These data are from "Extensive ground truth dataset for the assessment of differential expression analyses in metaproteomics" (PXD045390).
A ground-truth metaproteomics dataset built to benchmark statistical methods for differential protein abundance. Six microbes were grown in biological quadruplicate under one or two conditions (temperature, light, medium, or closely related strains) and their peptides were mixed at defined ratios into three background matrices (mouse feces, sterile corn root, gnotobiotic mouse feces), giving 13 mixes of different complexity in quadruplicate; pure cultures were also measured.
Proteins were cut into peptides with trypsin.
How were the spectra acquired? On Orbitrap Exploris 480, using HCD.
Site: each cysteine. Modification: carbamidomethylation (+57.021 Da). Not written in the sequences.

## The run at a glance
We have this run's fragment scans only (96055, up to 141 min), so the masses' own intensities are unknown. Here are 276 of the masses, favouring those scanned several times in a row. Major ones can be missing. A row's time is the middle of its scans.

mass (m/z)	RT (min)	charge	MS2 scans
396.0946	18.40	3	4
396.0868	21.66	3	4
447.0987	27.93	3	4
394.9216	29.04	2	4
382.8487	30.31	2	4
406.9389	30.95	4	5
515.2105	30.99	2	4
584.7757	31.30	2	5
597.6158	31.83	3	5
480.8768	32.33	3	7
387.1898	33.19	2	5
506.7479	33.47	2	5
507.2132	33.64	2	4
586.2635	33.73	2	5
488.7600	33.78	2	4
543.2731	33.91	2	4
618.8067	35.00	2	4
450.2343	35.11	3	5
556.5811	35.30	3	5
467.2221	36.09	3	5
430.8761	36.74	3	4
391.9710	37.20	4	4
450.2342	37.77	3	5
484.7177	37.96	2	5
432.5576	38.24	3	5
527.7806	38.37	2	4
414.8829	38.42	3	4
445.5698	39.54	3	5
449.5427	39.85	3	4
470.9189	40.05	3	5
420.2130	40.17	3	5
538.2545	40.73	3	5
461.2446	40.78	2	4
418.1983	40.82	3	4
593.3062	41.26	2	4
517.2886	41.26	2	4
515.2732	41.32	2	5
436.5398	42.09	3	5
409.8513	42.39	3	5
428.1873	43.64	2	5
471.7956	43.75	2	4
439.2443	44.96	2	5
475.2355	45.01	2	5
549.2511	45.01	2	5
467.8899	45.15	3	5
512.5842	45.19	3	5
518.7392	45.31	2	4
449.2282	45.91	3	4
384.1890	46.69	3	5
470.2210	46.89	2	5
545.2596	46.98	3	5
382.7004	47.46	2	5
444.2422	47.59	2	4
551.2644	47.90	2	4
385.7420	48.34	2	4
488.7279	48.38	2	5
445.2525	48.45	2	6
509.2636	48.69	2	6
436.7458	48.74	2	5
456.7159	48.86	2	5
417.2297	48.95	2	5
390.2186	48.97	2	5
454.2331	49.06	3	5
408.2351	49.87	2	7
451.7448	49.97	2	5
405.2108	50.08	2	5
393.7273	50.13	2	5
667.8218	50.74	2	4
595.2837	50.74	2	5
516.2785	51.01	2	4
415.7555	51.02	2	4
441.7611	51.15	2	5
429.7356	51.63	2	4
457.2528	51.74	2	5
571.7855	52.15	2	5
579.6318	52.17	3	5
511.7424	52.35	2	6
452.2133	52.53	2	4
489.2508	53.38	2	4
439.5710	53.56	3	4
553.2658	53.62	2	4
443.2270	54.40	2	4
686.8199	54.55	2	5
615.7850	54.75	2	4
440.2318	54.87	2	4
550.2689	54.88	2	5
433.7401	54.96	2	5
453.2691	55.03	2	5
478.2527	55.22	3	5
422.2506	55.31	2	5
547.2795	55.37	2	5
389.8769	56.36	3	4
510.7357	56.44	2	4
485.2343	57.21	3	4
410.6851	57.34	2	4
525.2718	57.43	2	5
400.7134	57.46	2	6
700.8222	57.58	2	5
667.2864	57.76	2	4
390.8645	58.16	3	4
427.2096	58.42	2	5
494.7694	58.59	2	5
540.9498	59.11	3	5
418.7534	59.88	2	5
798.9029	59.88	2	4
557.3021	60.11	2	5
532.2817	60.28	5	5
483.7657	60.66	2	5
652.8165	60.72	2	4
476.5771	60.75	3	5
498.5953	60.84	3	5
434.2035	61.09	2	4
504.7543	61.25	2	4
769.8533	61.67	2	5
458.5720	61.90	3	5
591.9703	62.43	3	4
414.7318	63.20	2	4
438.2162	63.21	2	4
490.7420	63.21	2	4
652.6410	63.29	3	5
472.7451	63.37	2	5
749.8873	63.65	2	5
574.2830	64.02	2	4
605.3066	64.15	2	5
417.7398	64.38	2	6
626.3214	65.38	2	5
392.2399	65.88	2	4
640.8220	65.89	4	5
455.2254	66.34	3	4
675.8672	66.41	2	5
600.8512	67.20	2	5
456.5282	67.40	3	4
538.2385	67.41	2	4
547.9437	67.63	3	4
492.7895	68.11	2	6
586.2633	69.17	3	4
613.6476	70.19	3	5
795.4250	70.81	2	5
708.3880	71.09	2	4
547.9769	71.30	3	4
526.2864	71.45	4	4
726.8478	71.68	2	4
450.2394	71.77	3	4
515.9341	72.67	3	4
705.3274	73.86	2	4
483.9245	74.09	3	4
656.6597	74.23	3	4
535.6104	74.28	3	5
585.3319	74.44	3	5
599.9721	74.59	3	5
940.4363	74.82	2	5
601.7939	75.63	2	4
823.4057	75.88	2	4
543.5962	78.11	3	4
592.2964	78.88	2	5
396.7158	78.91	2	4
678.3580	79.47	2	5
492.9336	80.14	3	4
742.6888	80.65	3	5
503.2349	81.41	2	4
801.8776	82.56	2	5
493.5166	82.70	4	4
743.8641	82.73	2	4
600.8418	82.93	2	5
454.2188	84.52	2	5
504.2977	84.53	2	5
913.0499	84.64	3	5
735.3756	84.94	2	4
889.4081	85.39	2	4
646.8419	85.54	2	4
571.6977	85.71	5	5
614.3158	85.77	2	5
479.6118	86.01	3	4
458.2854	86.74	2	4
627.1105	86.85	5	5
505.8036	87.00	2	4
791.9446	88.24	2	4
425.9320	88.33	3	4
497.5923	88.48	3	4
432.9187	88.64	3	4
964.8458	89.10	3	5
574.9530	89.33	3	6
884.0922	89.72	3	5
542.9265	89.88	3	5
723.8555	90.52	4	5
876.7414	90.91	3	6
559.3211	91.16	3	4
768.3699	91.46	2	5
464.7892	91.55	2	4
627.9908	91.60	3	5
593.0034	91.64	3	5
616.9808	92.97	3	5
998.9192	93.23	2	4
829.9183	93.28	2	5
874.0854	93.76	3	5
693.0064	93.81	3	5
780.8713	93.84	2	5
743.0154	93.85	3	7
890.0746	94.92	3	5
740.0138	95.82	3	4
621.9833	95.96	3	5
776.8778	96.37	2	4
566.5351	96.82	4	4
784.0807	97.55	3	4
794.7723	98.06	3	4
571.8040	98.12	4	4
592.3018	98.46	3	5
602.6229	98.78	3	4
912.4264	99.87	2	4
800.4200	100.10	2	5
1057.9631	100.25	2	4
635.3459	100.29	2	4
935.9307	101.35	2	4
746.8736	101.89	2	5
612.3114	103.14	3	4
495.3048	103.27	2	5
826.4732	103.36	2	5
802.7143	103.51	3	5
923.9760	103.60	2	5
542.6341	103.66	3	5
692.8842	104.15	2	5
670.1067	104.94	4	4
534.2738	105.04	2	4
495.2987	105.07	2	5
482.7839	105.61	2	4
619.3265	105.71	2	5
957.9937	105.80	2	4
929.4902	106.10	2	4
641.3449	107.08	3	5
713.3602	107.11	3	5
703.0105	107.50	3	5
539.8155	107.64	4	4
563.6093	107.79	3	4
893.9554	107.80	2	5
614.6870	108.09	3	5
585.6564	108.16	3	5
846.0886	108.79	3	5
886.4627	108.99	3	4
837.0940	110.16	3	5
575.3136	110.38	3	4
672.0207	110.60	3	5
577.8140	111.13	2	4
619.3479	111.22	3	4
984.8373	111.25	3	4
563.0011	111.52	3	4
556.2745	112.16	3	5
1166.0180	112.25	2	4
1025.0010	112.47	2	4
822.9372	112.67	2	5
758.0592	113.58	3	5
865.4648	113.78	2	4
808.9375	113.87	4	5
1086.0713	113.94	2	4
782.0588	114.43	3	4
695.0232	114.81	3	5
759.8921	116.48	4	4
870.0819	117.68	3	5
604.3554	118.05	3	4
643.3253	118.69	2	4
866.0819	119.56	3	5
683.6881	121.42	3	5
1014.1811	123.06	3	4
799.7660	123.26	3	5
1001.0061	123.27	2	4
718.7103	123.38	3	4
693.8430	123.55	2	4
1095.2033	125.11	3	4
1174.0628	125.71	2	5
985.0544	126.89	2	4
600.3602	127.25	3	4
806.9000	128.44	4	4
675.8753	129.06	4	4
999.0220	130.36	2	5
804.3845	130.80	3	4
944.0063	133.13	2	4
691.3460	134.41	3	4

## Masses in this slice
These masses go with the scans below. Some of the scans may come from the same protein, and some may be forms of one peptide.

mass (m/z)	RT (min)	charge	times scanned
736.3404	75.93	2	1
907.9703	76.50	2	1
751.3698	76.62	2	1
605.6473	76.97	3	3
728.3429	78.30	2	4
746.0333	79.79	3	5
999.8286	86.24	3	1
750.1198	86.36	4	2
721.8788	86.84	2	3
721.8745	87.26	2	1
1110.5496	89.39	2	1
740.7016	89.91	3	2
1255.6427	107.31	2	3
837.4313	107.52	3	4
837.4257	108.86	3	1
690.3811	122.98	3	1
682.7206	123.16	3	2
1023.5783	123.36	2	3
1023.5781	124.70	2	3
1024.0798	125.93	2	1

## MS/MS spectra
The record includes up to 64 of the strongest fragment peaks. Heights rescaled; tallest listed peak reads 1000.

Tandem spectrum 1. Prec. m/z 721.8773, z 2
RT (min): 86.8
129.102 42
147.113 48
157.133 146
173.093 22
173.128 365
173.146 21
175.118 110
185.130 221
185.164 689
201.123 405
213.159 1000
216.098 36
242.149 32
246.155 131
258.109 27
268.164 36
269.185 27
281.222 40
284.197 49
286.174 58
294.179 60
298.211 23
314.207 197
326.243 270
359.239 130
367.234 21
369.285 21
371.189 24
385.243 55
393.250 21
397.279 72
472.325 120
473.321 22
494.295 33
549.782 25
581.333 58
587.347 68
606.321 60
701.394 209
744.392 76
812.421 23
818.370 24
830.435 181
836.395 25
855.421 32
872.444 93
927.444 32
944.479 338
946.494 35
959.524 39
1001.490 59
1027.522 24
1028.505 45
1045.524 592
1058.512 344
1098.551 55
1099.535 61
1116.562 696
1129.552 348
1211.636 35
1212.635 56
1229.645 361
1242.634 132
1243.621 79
Annotation:
129.10,y1-H2O
147.11,y1
173.13,a2
201.12,b2
242.15,int. IAG
258.11,int. AGE
294.18,y2
298.21,int. IIA
314.21,b3
367.23,b4-H2O
371.19,int. IAGE
385.24,b4
393.25,y3
494.30,y4
581.33,y5
744.39,y6
855.42,y7-NH3
872.44,y7
1001.49,y8
1058.51,y9
1129.55,y10
1242.63,y11
Putative IDs: {"SIIAGEQYSTVFK": 0.99}
Likely co-fragmented peptide: LVIATNENDILAR (2+), giving y1 175.12, b2 213.16, y2 246.16, b3 326.24, y3 359.24, b4 397.28, y4 472.33, y5 587.35, y6 701.39, y7 830.44, y8 944.48, y9 1045.52, y10 1116.56, y11 1229.65

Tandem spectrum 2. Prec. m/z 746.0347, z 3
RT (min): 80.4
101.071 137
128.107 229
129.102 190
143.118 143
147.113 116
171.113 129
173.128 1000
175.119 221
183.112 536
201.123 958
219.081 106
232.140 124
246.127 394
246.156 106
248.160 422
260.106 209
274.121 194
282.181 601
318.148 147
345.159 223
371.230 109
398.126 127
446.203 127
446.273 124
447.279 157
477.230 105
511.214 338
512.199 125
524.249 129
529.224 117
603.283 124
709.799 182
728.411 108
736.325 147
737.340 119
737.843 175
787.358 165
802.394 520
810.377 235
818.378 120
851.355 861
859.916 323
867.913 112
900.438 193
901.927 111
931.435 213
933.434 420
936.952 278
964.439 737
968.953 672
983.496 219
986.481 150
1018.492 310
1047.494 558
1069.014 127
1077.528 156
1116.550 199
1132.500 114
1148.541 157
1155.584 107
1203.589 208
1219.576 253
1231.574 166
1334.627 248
Annotation:
129.10,y1-H2O
143.12,int. VA-CO
147.11,y1
171.11,int. VA
173.13,a2
183.11,b2-H2O
201.12,b2
219.08,int. AM[Oxidation]
248.16,y2
282.18,b3-H2O
318.15,int. VAM[Oxidation]
371.23,b4
477.23,y4
802.39,y7
810.38,y15^2
859.92,y16^2
931.44,y8
933.43,y17^2
936.95,y18-CH4SO^2
968.95,y18^2
986.48,y19-CH4SO^2
1018.49,y19^2
1069.01,y20^2
1116.55,y10
1203.59,y11
1334.63,y12
Putative IDs: {"VTVAM[Oxidation]VDAVMSGKEPEVNDTK": 0.85, "VTVAMVDAVM[Oxidation]SGKEPEVNDTK": 0.15}
Likely co-fragmented peptide: EGDNLLDM[Oxidation]DEVAR (2+), giving y1 175.12, y2 246.16, b5 529.22, y6 736.33, y7 851.36, y8 964.44, y9 1077.53

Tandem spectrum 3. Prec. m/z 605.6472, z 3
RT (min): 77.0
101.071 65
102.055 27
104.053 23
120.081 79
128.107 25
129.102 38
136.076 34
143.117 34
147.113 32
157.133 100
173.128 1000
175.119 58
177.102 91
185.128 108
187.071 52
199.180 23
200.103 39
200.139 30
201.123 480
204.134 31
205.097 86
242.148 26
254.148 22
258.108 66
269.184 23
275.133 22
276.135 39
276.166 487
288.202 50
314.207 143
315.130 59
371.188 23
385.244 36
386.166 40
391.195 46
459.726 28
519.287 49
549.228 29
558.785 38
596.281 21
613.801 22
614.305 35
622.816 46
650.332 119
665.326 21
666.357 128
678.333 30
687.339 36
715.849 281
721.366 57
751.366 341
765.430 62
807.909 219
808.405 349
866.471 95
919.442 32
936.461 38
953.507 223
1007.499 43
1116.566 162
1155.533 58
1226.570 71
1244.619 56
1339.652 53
Against scan 1, the neutral mass is about 372.18 Da heavier. Shared peaks include scan 1's b2, b3 and b4. Moved by the same mass: scan 1's y1 to 519.29 (y4 here), y2 to 666.36 (y5 here), y3 to 765.43 (y6 here), y4 to 866.47 (y7 here), y5 to 953.51 (y8 here).
Annotation:
101.07,immonium Q
102.06,immonium E
120.08,immonium F
136.08,immonium Y
157.13,int. IA-CO
173.13,a2
175.12,y1
185.13,int. IA
187.07,int. GE
201.12,b2
242.15,int. IAG
258.11,int. EQ
276.17,y2
314.21,b3
315.13,int. GEQ
385.24,b4
386.17,int. AGEQ
391.20,y3
519.29,y4
558.79,y9^2
614.31,y10-NH3^2
622.82,y10^2
666.36,y5
678.33,y11-H2O^2
687.34,y11^2
715.85,y12^2
751.37,y13^2
765.43,y6
807.91,y14^2
808.41,y14^2+i
866.47,y7
953.51,y8
1116.57,y9
1244.62,y10
Putative IDs: {"SIIAGEQYSTVFKDTR": 0.99}

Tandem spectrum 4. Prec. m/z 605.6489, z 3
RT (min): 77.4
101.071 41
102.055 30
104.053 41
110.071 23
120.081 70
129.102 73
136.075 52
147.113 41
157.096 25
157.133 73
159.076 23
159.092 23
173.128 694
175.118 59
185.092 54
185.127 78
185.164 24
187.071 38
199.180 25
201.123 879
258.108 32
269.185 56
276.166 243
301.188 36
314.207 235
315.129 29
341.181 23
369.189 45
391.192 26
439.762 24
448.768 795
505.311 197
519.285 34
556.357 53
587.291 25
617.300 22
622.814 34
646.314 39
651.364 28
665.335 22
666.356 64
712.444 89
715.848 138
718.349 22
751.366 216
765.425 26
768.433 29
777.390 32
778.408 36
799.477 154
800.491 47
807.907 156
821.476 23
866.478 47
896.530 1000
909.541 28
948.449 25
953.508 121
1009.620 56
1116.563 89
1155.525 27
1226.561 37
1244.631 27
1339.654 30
The same precursor as scan 3 and at about the same time. Recurring here: that scan's y7, y8, y9, y10, y10^2, y12^2, y13^2 and y14^2.
Annotation:
101.07,immonium Q
102.06,immonium E
120.08,immonium F
136.08,immonium Y
157.13,int. IA-CO
159.08,int. GE-CO
173.13,a2
175.12,y1
185.13,int. IA
187.07,int. GE
201.12,b2
258.11,int. EQ
276.17,y2
314.21,b3
315.13,int. GEQ
391.19,y3
519.29,y4
622.81,y10^2
666.36,y5
715.85,y12^2
751.37,y13^2
765.43,y6
807.91,y14^2
866.48,y7
953.51,y8
1116.56,y9
1244.63,y10
Putative IDs: {"SIIAGEQYSTVFKDTR": 0.99}

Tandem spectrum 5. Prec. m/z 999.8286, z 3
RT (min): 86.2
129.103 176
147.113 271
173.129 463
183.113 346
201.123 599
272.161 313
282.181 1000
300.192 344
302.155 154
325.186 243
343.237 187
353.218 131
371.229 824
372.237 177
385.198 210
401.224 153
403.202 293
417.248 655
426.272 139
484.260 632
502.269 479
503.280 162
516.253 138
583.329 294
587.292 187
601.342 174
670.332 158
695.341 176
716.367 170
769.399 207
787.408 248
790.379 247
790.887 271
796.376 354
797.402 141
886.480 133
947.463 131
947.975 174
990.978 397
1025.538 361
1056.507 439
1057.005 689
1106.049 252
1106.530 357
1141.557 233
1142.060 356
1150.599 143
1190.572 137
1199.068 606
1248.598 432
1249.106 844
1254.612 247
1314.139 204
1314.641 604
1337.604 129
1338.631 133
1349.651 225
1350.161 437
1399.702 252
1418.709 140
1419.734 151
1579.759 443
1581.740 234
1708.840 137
Compared with scan 2, this peptide measures about 761.38 Da heavier. Shared peaks include scan 2's b2, b4 and y1. Moved by the same mass, divided by the ion's charge: scan 2's y17^2 to 1314.14 (y24^2 here), y18^2 to 1349.65 (y25^2 here).
Annotation:
129.10,y1-H2O
147.11,y1
173.13,a2
183.11,b2-H2O
201.12,b2
272.16,int. TVA
282.18,b3-H2O
300.19,b3
302.16,int. VAM
343.24,a4
353.22,b4-H2O
371.23,b4
401.22,int. VAMV
403.20,int. TVAM
417.25,y4
484.26,b5-H2O
502.27,b5
583.33,b6-H2O
601.34,b6
695.34,y6
716.37,b7
769.40,b8-H2O
787.41,b8
790.38,y14^2
790.89,y14^2+i
796.38,y7
886.48,b9
947.46,y17^2
990.98,y18^2
1025.54,y9
1056.51,y19^2
1057.01,y19^2+i
1106.05,y20^2
1141.56,y21^2
1142.06,y21^2+i
1190.57,y22-NH3^2
1199.07,y22^2
1248.60,y23^2
1249.11,y23^2+i
1254.61,y11
1314.14,y24^2
1314.64,y24^2+i
1349.65,y25^2
1350.16,y25^2+i
1418.71,b14
1579.76,y14
Putative IDs: {"VTVAMVDAVMSGKEPEVNDTKTYDNGVK": 0.99}

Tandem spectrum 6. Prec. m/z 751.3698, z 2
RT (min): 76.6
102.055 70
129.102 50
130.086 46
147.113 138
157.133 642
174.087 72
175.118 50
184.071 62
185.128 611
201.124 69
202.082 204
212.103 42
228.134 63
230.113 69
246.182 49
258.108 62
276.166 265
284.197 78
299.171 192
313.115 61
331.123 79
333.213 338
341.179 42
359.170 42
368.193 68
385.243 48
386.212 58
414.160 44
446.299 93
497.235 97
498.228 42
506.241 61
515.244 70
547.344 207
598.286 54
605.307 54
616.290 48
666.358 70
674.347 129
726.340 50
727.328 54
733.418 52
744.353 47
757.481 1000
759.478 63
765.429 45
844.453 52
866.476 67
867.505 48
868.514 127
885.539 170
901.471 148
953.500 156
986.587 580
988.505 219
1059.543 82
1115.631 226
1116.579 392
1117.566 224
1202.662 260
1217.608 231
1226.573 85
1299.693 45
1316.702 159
Compared with scan 3, this peptide measures about 313.19 Da lighter. The peaks in common include scan 3's y1, y2, y5, y6, y7, y8 and y9.
Annotation:
102.06,immonium E
175.12,y1
230.11,a3
258.11,b3
276.17,y2
666.36,y5
765.43,y6
866.48,y7
953.50,y8
1116.58,y9
1226.57,b11
Putative IDs: {"AGEQYSTVFKDTR": 0.90}

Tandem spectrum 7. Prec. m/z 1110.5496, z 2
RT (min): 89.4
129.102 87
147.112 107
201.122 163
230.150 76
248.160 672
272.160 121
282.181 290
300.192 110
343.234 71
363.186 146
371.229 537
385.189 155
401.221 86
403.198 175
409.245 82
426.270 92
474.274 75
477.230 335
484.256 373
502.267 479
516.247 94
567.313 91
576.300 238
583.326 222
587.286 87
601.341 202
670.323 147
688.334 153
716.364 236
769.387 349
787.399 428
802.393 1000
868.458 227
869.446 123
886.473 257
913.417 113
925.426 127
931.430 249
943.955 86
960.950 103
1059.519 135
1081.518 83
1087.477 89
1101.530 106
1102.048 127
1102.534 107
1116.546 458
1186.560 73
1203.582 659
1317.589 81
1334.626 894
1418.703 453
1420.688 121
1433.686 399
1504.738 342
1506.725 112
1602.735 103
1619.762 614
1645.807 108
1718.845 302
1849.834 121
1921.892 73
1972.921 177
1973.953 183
Relative to scan 2, the neutral mass is about 16.00 Da lighter. Recurring here: that scan's y1, y2, y4, y7, y8, y10, y11 and y12. Moved by the same mass, divided by the ion's charge: that scan's y17^2 to 925.43, y18^2 to 960.95.
Annotation:
129.10,y1-H2O
147.11,y1
201.12,b2
230.15,y2-H2O
248.16,y2
272.16,int. TVA
282.18,b3-H2O
300.19,b3
343.23,a4
363.19,y3
371.23,b4
401.22,int. VAMV
403.20,int. TVAM
474.27,a5
477.23,y4
484.26,b5-H2O
502.27,b5
576.30,y5
583.33,b6-H2O
601.34,b6
716.36,b7
769.39,b8-H2O
787.40,b8
802.39,y7
868.46,b9-H2O
886.47,b9
913.42,y8-H2O
925.43,y17^2
931.43,y8
960.95,y18^2
1059.52,y9
1101.53,prec-H2O^2
1102.05,prec-NH3^2
1116.55,y10
1186.56,y11-NH3
1203.58,y11
1317.59,y12-NH3
1334.63,y12
1418.70,b14
1433.69,y13
1504.74,y14
1602.74,y15-NH3
1619.76,y15
1718.85,y16
1849.83,y17
1972.92,b19
Putative IDs: {"VTVAMVDAVMSGKEPEVNDTK": 0.99}

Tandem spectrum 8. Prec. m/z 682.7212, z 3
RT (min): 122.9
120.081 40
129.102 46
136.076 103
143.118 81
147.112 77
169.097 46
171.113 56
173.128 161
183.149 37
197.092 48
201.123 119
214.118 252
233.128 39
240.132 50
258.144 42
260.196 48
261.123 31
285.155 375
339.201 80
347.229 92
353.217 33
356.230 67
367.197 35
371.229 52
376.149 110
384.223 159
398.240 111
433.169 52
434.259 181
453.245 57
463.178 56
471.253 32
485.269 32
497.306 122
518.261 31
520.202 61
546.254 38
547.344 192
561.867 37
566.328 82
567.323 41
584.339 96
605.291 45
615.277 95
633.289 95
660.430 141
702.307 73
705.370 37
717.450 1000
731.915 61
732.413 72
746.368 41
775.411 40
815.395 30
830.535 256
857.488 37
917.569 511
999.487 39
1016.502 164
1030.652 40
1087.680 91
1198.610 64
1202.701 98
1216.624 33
Annotation:
129.10,y1-H2O
136.08,immonium Y
143.12,int. AV-CO
147.11,y1
171.11,int. AV
173.13,int. LS-CO
197.09,b2-NH3
201.12,int. LS
214.12,b2
233.13,int. PY-CO
240.13,int. GLS-H2O
258.14,int. GLS
260.20,y2
261.12,int. PY
285.16,b3
347.23,y3
356.23,a4
367.20,b4-NH3
371.23,int. AVLS
376.15,int. PYD
384.22,b4
398.24,int. NAVL
433.17,int. PYDG
434.26,y4
463.18,int. SPYD
497.31,b5
546.25,int. PYDGL
547.34,y5
566.33,b6-H2O
584.34,b6
633.29,int. PYDGLS
660.43,y6
717.45,y7
731.92,y14^2
732.41,y14^2+i
830.54,y8
917.57,y9
999.49,b10-NH3
1016.50,b10
1030.65,y10
1087.68,y11
1198.61,b12-H2O
1202.70,y12
1216.62,b12
Putative IDs: {"VNAVLSPYDGLSIGIISSLK": 0.99}

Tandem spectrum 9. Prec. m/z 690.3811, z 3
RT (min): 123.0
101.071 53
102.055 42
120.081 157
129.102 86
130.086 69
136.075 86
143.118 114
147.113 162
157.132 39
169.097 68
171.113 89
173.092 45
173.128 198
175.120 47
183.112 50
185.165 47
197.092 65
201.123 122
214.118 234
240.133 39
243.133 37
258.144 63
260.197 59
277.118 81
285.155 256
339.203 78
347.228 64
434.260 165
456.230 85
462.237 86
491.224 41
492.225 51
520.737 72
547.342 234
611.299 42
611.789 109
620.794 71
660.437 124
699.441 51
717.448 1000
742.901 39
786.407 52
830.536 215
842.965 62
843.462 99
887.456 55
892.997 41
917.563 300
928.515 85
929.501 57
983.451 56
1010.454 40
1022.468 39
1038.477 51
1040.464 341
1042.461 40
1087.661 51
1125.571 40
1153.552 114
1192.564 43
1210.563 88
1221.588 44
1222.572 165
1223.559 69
Annotation:
129.10,y1-H2O
130.09,y1-NH3
136.08,immonium Y
143.12,int. AV-CO
147.11,y1
171.11,int. AV
173.13,int. LS-CO
183.11,int. LS-H2O
197.09,b2-H2O
201.12,int. LS
258.14,a3
260.20,y2
347.23,y3
434.26,y4
547.34,y5
660.44,y6
699.44,y7-H2O
717.45,y7
742.90,y14^2
786.41,y15^2
830.54,y8
842.97,y16^2
843.46,y16^2+i
917.56,y9
1087.66,y11
1221.59,b12-H2O
Putative IDs: {"VDAVLSPYDGLSIGIISSLK with a sodium ion in place of a proton (+21.982 Da); the site is not settled": 0.90}

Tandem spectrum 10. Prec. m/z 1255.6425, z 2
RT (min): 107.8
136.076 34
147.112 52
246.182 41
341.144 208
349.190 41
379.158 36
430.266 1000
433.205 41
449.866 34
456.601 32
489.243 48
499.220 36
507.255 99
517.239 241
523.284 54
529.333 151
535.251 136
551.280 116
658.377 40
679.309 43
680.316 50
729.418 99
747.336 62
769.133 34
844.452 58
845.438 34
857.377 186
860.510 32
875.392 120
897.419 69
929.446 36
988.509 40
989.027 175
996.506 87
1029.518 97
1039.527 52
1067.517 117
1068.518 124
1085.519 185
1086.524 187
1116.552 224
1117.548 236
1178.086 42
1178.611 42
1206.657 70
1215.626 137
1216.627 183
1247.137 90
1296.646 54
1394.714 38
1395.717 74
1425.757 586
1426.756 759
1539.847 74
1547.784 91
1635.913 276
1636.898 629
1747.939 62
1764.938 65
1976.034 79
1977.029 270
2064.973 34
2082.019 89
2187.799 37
Annotation:
136.08,immonium Y
147.11,y1
246.18,y2
341.14,int. PDQ
430.27,y4
507.26,a6
517.24,b6-H2O
529.33,y5
535.25,b6
551.28,int. PDQPL
658.38,y6
729.42,y7
747.34,b8
844.45,y8
857.38,b9-H2O
875.39,b9
988.51,y19^2
1029.52,y10
1067.52,b11-H2O
1068.52,b11-NH3
1085.52,b11
1086.52,b11+i
1116.55,y11
1117.55,y11+i
1215.63,y12
1216.63,y12+i
1247.14,prec-NH3^2
1394.71,b14
1425.76,y14
1426.76,y14+i
1635.91,y16
1976.03,y19
Putative IDs: {"GVGYGTPDQPLPIVSGQDAEVPSVK": 0.99}

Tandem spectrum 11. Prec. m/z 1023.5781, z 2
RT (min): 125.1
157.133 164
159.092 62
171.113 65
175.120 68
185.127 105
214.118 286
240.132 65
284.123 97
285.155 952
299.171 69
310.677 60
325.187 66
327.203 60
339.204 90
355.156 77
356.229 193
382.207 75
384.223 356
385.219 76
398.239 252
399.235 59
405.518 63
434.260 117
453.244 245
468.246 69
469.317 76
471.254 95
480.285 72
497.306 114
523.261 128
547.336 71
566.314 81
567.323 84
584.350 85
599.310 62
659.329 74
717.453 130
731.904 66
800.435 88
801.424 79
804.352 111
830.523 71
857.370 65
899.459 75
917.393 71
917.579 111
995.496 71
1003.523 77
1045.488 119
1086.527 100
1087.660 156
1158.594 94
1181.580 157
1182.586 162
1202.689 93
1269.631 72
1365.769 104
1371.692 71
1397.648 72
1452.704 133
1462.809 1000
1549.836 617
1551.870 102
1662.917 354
Same neutral mass as scan 8, at another charge, but 2 min later. Recurring here: scan 8's y4, y5, y7, y8, y9, y11, y12 and y14^2.
Annotation:
171.11,int. AV
214.12,b2
285.16,b3
356.23,a4
384.22,b4
398.24,int. NAVL
434.26,y4
480.29,b5-NH3
497.31,b5
547.34,y5
567.32,b6-NH3
584.35,b6
717.45,y7
731.90,y14^2
830.52,y8
917.58,y9
1087.66,y11
1202.69,y12
1365.77,y13
1462.81,y14
1549.84,y15
1662.92,y16
Putative IDs: {"VNAVLSPYDGLSIGIISSLK": 0.99}

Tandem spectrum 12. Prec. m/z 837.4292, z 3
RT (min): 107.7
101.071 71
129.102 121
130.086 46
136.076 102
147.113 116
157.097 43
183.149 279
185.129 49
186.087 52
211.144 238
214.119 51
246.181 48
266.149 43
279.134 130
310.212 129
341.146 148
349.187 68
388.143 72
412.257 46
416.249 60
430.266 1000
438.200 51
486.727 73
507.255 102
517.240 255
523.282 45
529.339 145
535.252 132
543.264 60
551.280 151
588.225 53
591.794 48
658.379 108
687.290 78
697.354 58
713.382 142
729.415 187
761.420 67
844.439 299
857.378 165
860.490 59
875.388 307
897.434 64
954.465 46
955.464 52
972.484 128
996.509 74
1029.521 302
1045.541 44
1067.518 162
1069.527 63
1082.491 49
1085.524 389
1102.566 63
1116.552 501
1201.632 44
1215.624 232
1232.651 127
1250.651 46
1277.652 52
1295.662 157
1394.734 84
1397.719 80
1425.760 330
The same neutral mass as scan 10, at another charge and at about the same time. Shared peaks include that scan's y5, y6, y7, y8, y10, y11, y12 and y14.
Annotation:
101.07,immonium Q
129.10,a2
130.09,y1-NH3
136.08,immonium Y
147.11,y1
157.10,b2
183.15,int. PL-CO
186.09,int. GQ
211.14,int. PL
214.12,b3
246.18,y2
310.21,int. PIV
341.15,int. PDQ
388.14,int. SGQD
412.26,y4-H2O
430.27,y4
438.20,int. PDQP
507.26,a6
517.24,b6-H2O
529.34,y5
535.25,b6
551.28,int. PDQPL
658.38,y6
713.38,y14^2
729.42,y7
761.42,y15-NH3^2
844.44,y8
857.38,b9-H2O
875.39,b9
955.46,y9-NH3
1029.52,y10
1067.52,b11-H2O
1085.52,b11
1116.55,y11
1215.62,y12
1277.65,b13-H2O
1295.66,b13
1394.73,b14
1425.76,y14
Putative IDs: {"GVGYGTPDQPLPIVSGQDAEVPSVK": 0.99}

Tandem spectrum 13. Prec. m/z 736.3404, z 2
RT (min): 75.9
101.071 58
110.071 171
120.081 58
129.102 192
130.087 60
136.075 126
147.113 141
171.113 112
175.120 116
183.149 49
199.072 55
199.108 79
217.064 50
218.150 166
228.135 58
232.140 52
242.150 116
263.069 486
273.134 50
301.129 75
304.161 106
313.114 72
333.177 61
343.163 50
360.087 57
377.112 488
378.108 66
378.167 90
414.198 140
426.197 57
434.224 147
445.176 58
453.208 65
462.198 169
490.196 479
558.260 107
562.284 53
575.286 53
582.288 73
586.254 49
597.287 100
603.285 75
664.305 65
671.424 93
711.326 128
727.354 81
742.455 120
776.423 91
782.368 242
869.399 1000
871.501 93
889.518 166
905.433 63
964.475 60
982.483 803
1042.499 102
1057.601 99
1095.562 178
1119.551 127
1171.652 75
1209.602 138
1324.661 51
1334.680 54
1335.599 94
Annotation:
129.10,y1-H2O
130.09,y1-NH3
136.08,immonium Y
147.11,y1
199.07,b2-CH4SO
218.15,y2
228.14,int. NL
263.07,b2
313.11,b3-CH4SO
333.18,y3
343.16,int. DNL
360.09,b3-NH3
377.11,b3
426.20,y8-H2O^2
434.22,y4
462.20,a4
490.20,b4
575.29,a5
586.25,b5-NH3
597.29,y5
603.29,b5
711.33,y6
782.37,y7
869.40,y8
964.48,y9-H2O
982.48,y9
1095.56,y10
1209.60,y11
Putative IDs: {"M[Oxidation]DNLLSANYTDAK": 0.99}

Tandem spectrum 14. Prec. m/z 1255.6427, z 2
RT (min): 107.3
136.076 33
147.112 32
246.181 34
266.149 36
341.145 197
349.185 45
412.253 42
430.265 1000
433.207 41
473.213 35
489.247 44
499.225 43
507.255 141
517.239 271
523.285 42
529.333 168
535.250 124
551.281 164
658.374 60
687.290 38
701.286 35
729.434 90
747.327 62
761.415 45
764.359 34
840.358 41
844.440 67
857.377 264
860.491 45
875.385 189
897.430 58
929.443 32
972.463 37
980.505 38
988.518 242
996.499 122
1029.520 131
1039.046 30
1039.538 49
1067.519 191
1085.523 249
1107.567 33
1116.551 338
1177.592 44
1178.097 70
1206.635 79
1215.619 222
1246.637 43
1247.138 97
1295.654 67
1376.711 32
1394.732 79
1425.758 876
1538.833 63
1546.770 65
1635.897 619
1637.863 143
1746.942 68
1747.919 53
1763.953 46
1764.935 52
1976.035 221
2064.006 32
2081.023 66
The same precursor as scan 10 and at about the same time. The peaks in common include scan 10's y8, y10, y11, y12, y14, y16, y19 and y19^2.
Annotation:
136.08,immonium Y
147.11,y1
246.18,y2
341.15,int. PDQ
412.25,y4-H2O
430.27,y4
507.26,a6
517.24,b6-H2O
529.33,y5
535.25,b6
551.28,int. PDQPL
658.37,y6
747.33,b8
761.42,y15-NH3^2
844.44,y8
857.38,b9-H2O
875.39,b9
988.52,y19^2
1029.52,y10
1039.05,y20^2
1039.54,y20^2+i
1067.52,b11-H2O
1085.52,b11
1116.55,y11
1177.59,y23^2
1178.10,y23^2+i
1215.62,y12
1246.64,prec-H2O^2
1247.14,prec-NH3^2
1295.65,b13
1376.71,b14-H2O
1394.73,b14
1425.76,y14
1538.83,y15
1635.90,y16
1746.94,y17-NH3
1763.95,y17
1976.04,y19
2064.01,b21-NH3
2081.02,b21
Putative IDs: {"GVGYGTPDQPLPIVSGQDAEVPSVK": 0.99}

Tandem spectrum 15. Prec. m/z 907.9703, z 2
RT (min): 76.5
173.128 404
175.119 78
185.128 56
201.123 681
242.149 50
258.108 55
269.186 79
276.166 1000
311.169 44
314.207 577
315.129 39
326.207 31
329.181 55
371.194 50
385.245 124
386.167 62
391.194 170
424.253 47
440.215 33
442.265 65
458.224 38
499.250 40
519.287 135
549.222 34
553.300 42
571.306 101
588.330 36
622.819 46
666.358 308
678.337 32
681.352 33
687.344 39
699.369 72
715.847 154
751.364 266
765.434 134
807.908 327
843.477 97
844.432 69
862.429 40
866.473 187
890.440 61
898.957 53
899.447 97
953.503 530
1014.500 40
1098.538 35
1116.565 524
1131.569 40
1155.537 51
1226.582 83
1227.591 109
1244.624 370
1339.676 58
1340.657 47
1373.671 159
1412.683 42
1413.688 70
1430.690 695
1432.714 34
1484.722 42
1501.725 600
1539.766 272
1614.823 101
Same neutral mass as scan 4, at another charge. Recurring here: that scan's y7, y8, y9, y10, y10^2, y12^2, y13^2 and y14^2.
Annotation:
173.13,a2
175.12,y1
185.13,int. IA
201.12,b2
242.15,int. IAG
258.11,int. EQ
276.17,y2
314.21,b3
315.13,int. GEQ
371.19,int. IAGE
385.25,b4
386.17,int. AGEQ
391.19,y3
424.25,b5-H2O
442.27,b5
519.29,y4
553.30,b6-H2O
571.31,b6
622.82,y10^2
666.36,y5
678.34,y11-H2O^2
681.35,b7-H2O
687.34,y11^2
699.37,b7
715.85,y12^2
751.36,y13^2
807.91,y14^2
862.43,b8
866.47,y7
898.96,prec-H2O^2
899.45,prec-NH3^2
953.50,y8
1116.57,y9
1131.57,b11-H2O
1227.59,y10-NH3
1244.62,y10
1373.67,y11
1412.68,y12-H2O
1413.69,y12-H2O+i
1430.69,y12
1501.73,y13
1539.77,b14
1614.82,y14
Putative IDs: {"SIIAGEQYSTVFKDTR": 0.99}

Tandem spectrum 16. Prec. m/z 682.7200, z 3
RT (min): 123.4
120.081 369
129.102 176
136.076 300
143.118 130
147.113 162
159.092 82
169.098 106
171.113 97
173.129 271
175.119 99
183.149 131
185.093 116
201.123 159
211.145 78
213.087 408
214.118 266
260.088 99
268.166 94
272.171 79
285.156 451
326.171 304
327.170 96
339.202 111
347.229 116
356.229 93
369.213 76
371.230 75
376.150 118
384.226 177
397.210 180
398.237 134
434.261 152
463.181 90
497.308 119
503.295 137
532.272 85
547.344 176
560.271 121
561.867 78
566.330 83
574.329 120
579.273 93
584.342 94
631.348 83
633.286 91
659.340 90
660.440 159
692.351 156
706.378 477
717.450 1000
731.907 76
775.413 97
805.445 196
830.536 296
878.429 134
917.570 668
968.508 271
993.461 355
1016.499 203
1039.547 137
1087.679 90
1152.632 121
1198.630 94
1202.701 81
The same neutral mass as scan 11, in a different charge state, but 2 min earlier. The peaks in common include scan 11's y4, y5, y7, y8, y9, y11, y12 and y14^2.
Annotation:
129.10,y1-H2O
136.08,immonium Y
143.12,int. AV-CO
147.11,y1
171.11,int. AV
173.13,int. LS-CO
185.09,int. SP
201.12,int. LS
214.12,b2
285.16,b3
347.23,y3
356.23,a4
371.23,int. AVLS
376.15,int. PYD
384.23,b4
398.24,int. NAVL
434.26,y4
463.18,int. SPYD
497.31,b5
547.34,y5
566.33,b6-H2O
584.34,b6
633.29,int. PYDGLS
660.44,y6
717.45,y7
731.91,y14^2
830.54,y8
917.57,y9
1016.50,b10
1087.68,y11
1202.70,y12
Putative IDs: {"VNAVLSPYDGLSIGIISSLK": 0.99}

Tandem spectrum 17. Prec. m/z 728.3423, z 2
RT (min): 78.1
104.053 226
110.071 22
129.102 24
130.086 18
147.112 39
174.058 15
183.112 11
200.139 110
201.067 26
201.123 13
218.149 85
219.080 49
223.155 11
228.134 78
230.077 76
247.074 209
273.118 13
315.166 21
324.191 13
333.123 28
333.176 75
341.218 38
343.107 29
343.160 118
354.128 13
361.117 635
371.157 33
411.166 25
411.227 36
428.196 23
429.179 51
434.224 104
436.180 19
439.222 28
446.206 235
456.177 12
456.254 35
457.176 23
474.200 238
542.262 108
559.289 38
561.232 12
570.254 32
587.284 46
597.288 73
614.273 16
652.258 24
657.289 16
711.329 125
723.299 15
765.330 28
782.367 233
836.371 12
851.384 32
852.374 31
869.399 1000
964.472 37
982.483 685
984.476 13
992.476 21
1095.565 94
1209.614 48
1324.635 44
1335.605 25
Compared with scan 13, this peptide measures about 16.00 Da lighter. Shared peaks include scan 13's y4, y5, y6, y7, y8, y9, y10 and y11. Moved by the same mass: scan 13's b2 to 247.07, b3 to 361.12, b4 to 474.20, b5 to 587.28.
Annotation:
104.05,immonium M
129.10,y1-H2O
130.09,y1-NH3
147.11,y1
200.14,y2-H2O
201.12,y2-NH3
218.15,y2
219.08,a2
228.13,int. NL
230.08,int. DN
247.07,b2
273.12,int. SAN
315.17,y3-H2O
333.12,a3
333.18,y3
341.22,int. NLL
343.11,b3-H2O
343.16,int. DNL
361.12,b3
434.22,y4
436.18,int. SANY
446.21,a4
457.18,b4-NH3
474.20,b4
559.29,a5
570.25,b5-NH3
587.28,b5
597.29,y5
657.29,b6-NH3
711.33,y6
782.37,y7
851.38,y8-H2O
852.37,y8-NH3
869.40,y8
964.47,y9-H2O
982.48,y9
1095.57,y10
1209.61,y11
1324.64,y12
Putative IDs: {"MDNLLSANYTDAK": 0.99}

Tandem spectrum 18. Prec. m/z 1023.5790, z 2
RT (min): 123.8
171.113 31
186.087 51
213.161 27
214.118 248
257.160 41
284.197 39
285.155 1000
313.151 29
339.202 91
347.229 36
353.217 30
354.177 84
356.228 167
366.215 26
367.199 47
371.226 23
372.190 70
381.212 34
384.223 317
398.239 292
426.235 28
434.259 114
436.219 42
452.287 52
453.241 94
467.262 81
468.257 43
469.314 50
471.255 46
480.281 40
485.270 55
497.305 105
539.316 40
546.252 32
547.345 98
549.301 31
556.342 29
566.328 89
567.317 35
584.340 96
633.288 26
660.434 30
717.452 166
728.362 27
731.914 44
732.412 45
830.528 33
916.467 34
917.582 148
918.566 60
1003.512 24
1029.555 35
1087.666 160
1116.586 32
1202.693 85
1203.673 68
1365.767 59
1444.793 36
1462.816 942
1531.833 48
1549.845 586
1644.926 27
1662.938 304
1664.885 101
The same neutral mass as scan 8, in a different charge state. Recurring here: scan 8's y5, y6, y7, y8, y9, y11, y12 and y14^2.
Annotation:
171.11,int. AV
186.09,int. NA
213.16,int. VL
214.12,b2
257.16,a3
284.20,int. AVL
285.16,b3
347.23,y3
356.23,a4
366.22,b4-H2O
367.20,b4-NH3
371.23,int. AVLS
384.22,b4
398.24,int. NAVL
434.26,y4
469.31,a5
480.28,b5-NH3
497.31,b5
546.25,int. PYDGL
547.35,y5
556.34,a6
566.33,b6-H2O
567.32,b6-NH3
584.34,b6
633.29,int. PYDGLS
660.43,y6
717.45,y7
731.91,y14^2
732.41,y14^2+i
830.53,y8
917.58,y9
1087.67,y11
1202.69,y12
1365.77,y13
1444.79,y14-H2O
1462.82,y14
1531.83,y15-H2O
1549.85,y15
1644.93,y16-H2O
1662.94,y16
Putative IDs: {"VNAVLSPYDGLSIGIISSLK": 0.98}

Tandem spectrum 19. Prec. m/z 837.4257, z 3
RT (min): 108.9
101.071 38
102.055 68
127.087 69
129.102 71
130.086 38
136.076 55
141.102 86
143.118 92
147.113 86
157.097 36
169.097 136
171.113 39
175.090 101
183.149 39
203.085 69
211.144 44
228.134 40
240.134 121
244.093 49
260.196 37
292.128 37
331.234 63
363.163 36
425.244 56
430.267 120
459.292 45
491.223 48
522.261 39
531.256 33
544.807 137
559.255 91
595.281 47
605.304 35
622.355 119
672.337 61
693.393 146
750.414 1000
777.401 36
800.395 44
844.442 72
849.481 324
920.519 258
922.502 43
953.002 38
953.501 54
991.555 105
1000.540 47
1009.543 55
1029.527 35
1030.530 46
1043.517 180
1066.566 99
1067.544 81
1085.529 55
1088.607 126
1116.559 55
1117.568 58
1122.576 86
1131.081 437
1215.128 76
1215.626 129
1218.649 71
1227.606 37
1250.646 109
The same precursor as scan 12. Shared peaks include scan 12's b2, b11, y1, y4, y8, y10, y11 and y12.
Annotation:
101.07,immonium Q
102.06,immonium E
129.10,a2
130.09,y1-NH3
136.08,immonium Y
147.11,y1
157.10,b2
430.27,y4
844.44,y8
1029.53,y10
1030.53,y20-NH3^2
1067.54,y21^2
1085.53,b11
1116.56,y11
1117.57,y11+i
1215.63,y12
Putative IDs: {"GVGYGTPDQPLPIVSGQDAEVPSVK": 0.90}
Likely co-fragmented peptide: AMENLLQKDPSINVIHTINEPAAVGAYQALK (4+), giving b2 203.09, y2 260.20, y3 331.23, y4 459.29, b5 559.26, y5 622.36, b6 672.34, y6 693.39, y7 750.41, b7 800.40, y8 849.48, y9 920.52, y10 991.56, b9 1043.52, y11 1088.61, b11 1227.61

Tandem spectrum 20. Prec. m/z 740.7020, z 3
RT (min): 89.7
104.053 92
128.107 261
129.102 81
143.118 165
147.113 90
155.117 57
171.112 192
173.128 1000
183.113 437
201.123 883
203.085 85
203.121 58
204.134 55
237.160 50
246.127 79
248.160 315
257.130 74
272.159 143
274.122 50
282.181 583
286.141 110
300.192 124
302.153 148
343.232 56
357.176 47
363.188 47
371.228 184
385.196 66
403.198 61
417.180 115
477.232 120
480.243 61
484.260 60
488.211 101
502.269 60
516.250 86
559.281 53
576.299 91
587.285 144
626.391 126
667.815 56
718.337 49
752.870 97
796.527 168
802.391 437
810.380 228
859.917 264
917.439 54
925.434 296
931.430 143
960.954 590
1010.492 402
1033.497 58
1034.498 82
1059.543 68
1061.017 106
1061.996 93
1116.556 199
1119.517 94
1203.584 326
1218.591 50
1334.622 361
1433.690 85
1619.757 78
The same neutral mass as scan 7, in a different charge state and at about the same time. Shared peaks include scan 7's y8, y10, y11, y12, y13, y15, y17^2 and y18^2.
Annotation:
104.05,immonium M
129.10,y1-H2O
143.12,int. VA-CO
147.11,y1
171.11,int. VA
173.13,a2
183.11,b2-H2O
201.12,b2
203.09,int. AM
248.16,y2
272.16,int. TVA
282.18,b3-H2O
286.14,int. VDA
300.19,b3
302.15,int. VAM
343.23,a4
363.19,y3
371.23,b4
403.20,int. TVAM
417.18,int. AMVD
477.23,y4
484.26,b5-H2O
502.27,b5
576.30,y5
667.82,y12^2
752.87,y14^2
802.39,y7
810.38,y15^2
859.92,y16^2
925.43,y17^2
931.43,y8
960.95,y18^2
1010.49,y19^2
1061.02,y20^2
1116.56,y10
1203.58,y11
1334.62,y12
1433.69,y13
1619.76,y15
Putative IDs: {"VTVAMVDAVMSGKEPEVNDTK": 0.99}

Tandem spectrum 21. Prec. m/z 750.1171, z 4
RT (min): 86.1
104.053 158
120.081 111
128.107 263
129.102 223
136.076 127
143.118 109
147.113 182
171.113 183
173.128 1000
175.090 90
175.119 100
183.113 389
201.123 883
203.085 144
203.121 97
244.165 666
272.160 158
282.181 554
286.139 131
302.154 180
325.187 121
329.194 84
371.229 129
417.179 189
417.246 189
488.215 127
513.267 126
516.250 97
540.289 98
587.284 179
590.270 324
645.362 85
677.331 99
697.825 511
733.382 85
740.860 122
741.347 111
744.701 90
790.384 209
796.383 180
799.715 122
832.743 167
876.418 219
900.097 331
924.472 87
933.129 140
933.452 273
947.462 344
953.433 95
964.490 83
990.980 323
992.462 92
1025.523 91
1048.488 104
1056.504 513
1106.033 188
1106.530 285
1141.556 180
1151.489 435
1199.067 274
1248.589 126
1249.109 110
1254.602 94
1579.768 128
Same neutral mass as scan 5, at another charge and at about the same time. The peaks in common include scan 5's y14^2, y17^2, y18^2, y19^2, y20^2, y21^2, y22^2 and y23^2.
Annotation:
104.05,immonium M
129.10,y1-H2O
136.08,immonium Y
143.12,int. VA-CO
147.11,y1
171.11,int. VA
173.13,a2
175.09,int. AM-CO
183.11,b2-H2O
201.12,b2
203.09,int. AM
272.16,int. TVA
282.18,b3-H2O
286.14,int. VDA
302.15,int. VAM
371.23,b4
417.18,int. AMVD
417.25,y4
513.27,y9^2
677.33,y12^2
790.38,y14^2
796.38,y7
799.72,y22^3
832.74,y23^3
876.42,y24^3
900.10,y25^3
924.47,y8
933.13,y26^3
947.46,y17^2
990.98,y18^2
1025.52,y9
1056.50,y19^2
1106.03,y20^2
1106.53,y20^2+i
1141.56,y21^2
1199.07,y22^2
1248.59,y23^2
1254.60,y11
1579.77,y14
Putative IDs: {"VTVAMVDAVMSGKEPEVNDTKTYDNGVK": 0.99}

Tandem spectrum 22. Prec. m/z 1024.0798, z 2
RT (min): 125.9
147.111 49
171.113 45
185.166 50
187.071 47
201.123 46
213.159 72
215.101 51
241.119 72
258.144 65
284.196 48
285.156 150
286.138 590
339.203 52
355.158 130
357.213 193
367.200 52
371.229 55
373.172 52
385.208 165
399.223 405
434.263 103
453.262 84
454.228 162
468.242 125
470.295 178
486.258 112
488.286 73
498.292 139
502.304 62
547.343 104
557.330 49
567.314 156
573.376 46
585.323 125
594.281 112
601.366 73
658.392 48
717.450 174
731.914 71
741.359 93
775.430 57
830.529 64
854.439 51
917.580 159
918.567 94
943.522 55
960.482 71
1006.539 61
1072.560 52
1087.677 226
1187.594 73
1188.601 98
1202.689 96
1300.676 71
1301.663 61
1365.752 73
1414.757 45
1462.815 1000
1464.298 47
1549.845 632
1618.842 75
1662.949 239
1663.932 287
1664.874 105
Against scan 9, the neutral mass is about 21.98 Da lighter. Shared peaks include that scan's y1, y4, y5, y7, y8, y9 and y11. Moved by the same mass, divided by the ion's charge: scan 9's y14^2 to 731.91, y15^2 to 775.43.
Annotation:
147.11,y1
171.11,int. AV
185.17,int. VL-CO
187.07,int. DA
201.12,int. LS
213.16,int. VL
215.10,b2
258.14,a3
284.20,int. AVL
286.14,b3
357.21,a4
367.20,b4-H2O
371.23,int. AVLS
373.17,int. DGLS
385.21,b4
399.22,int. DAVL
434.26,y4
470.30,a5
498.29,b5
547.34,y5
557.33,a6
567.31,b6-H2O
585.32,b6
717.45,y7
731.91,y14^2
775.43,y15^2
830.53,y8
917.58,y9
960.48,b9
1087.68,y11
1202.69,y12
1365.75,y13
1462.82,y14
1549.85,y15
1662.95,y16
Putative IDs: {"VDAVLSPYDGLSIGIISSLK": 0.90}

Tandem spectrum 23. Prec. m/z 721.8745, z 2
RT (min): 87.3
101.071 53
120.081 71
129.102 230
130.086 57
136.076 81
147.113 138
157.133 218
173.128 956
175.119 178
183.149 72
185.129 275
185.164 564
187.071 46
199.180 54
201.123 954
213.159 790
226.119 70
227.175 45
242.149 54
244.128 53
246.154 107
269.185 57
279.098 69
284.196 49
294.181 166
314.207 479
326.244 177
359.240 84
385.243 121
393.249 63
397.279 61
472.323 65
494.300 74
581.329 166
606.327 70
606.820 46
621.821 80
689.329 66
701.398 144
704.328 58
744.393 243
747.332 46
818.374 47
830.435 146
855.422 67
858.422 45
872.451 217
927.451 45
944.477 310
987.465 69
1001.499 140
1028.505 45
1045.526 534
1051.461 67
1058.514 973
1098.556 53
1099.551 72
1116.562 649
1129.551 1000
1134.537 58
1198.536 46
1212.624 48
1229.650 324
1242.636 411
The same precursor as scan 1 and at about the same time. Recurring here: scan 1's y4, y5, y6, y7, y8, y9, y10 and y11.
Annotation:
101.07,immonium Q
120.08,immonium F
129.10,y1-H2O
130.09,y1-NH3
136.08,immonium Y
147.11,y1
157.13,int. IA-CO
173.13,a2
185.13,int. IA
187.07,int. GE
199.18,int. II-CO
201.12,b2
227.18,int. II
242.15,int. IAG
294.18,y2
314.21,b3
385.24,b4
393.25,y3
494.30,y4
581.33,y5
621.82,y11^2
744.39,y6
855.42,y7-NH3
872.45,y7
1001.50,y8
1058.51,y9
1129.55,y10
1242.64,y11
Putative IDs: {"SIIAGEQYSTVFK": 0.90}
Likely co-fragmented peptide: LVIATNENDILAR (2+), giving y1 175.12, b2 213.16, y2 246.15, b3 326.24, y3 359.24, b4 397.28, y4 472.32, y7 830.44, y8 944.48, y9 1045.53, y10 1116.56, y11 1229.65

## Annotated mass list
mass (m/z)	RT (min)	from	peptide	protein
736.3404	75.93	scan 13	M[Oxidation]DNLLSANYTDAK	Solute-binding component of ABC transporter (Q1MD71)
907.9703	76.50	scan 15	SIIAGEQYSTVFKDTR	Solute-binding component of ABC transporter (Q1MD71)
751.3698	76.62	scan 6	AGEQYSTVFKDTR	Solute-binding component of ABC transporter (Q1MD71)
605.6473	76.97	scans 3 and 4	SIIAGEQYSTVFKDTR	Solute-binding component of ABC transporter (Q1MD71)
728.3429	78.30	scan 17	MDNLLSANYTDAK	Solute-binding component of ABC transporter (Q1MD71)
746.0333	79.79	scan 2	VTVAM[Oxidation]VDAVMSGKEPEVNDTK (site uncertain)	Solute-binding component of ABC transporter (Q1MD71)
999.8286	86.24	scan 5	VTVAMVDAVMSGKEPEVNDTKTYDNGVK	Solute-binding component of ABC transporter (Q1MD71)
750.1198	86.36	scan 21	VTVAMVDAVMSGKEPEVNDTKTYDNGVK	Solute-binding component of ABC transporter (Q1MD71)
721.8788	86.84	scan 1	SIIAGEQYSTVFK	Solute-binding component of ABC transporter (Q1MD71)
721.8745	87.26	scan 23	SIIAGEQYSTVFK	Solute-binding component of ABC transporter (Q1MD71)
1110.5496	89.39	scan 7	VTVAMVDAVMSGKEPEVNDTK	Solute-binding component of ABC transporter (Q1MD71)
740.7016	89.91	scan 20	VTVAMVDAVMSGKEPEVNDTK	Solute-binding component of ABC transporter (Q1MD71)
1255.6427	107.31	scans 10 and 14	GVGYGTPDQPLPIVSGQDAEVPSVK	Solute-binding component of ABC transporter (Q1MD71)
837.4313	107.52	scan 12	GVGYGTPDQPLPIVSGQDAEVPSVK	Solute-binding component of ABC transporter (Q1MD71)
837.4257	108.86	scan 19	GVGYGTPDQPLPIVSGQDAEVPSVK	Solute-binding component of ABC transporter (Q1MD71)
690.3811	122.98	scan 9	VDAVLSPYDGLSIGIISSLK with a sodium ion in place of a proton (+21.982 Da); the site is not settled	Solute-binding component of ABC transporter (Q1MD71) (or a close relative)
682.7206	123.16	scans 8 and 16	VNAVLSPYDGLSIGIISSLK	Solute-binding component of ABC transporter (Q1MD71)
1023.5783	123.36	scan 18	VNAVLSPYDGLSIGIISSLK	Solute-binding component of ABC transporter (Q1MD71)
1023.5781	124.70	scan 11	VNAVLSPYDGLSIGIISSLK	Solute-binding component of ABC transporter (Q1MD71)
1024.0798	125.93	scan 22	VDAVLSPYDGLSIGIISSLK	Solute-binding component of ABC transporter (Q1MD71) (or a close relative)

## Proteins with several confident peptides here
- Scans 1, 2, 3, 4, 5, 6, 7, 8, 9, 10, 11, 12, 13, 14, 15, 16, 17, 18, 19, 20, 21, 22 and 23: 9 peptides of Solute-binding component of ABC transporter (RL3617, Q1MD71, Rhizobium johnstonii). These scans cover residues 216-289 and 294-321 of its 354 residues. 1 of the peptides could also come from a close relative.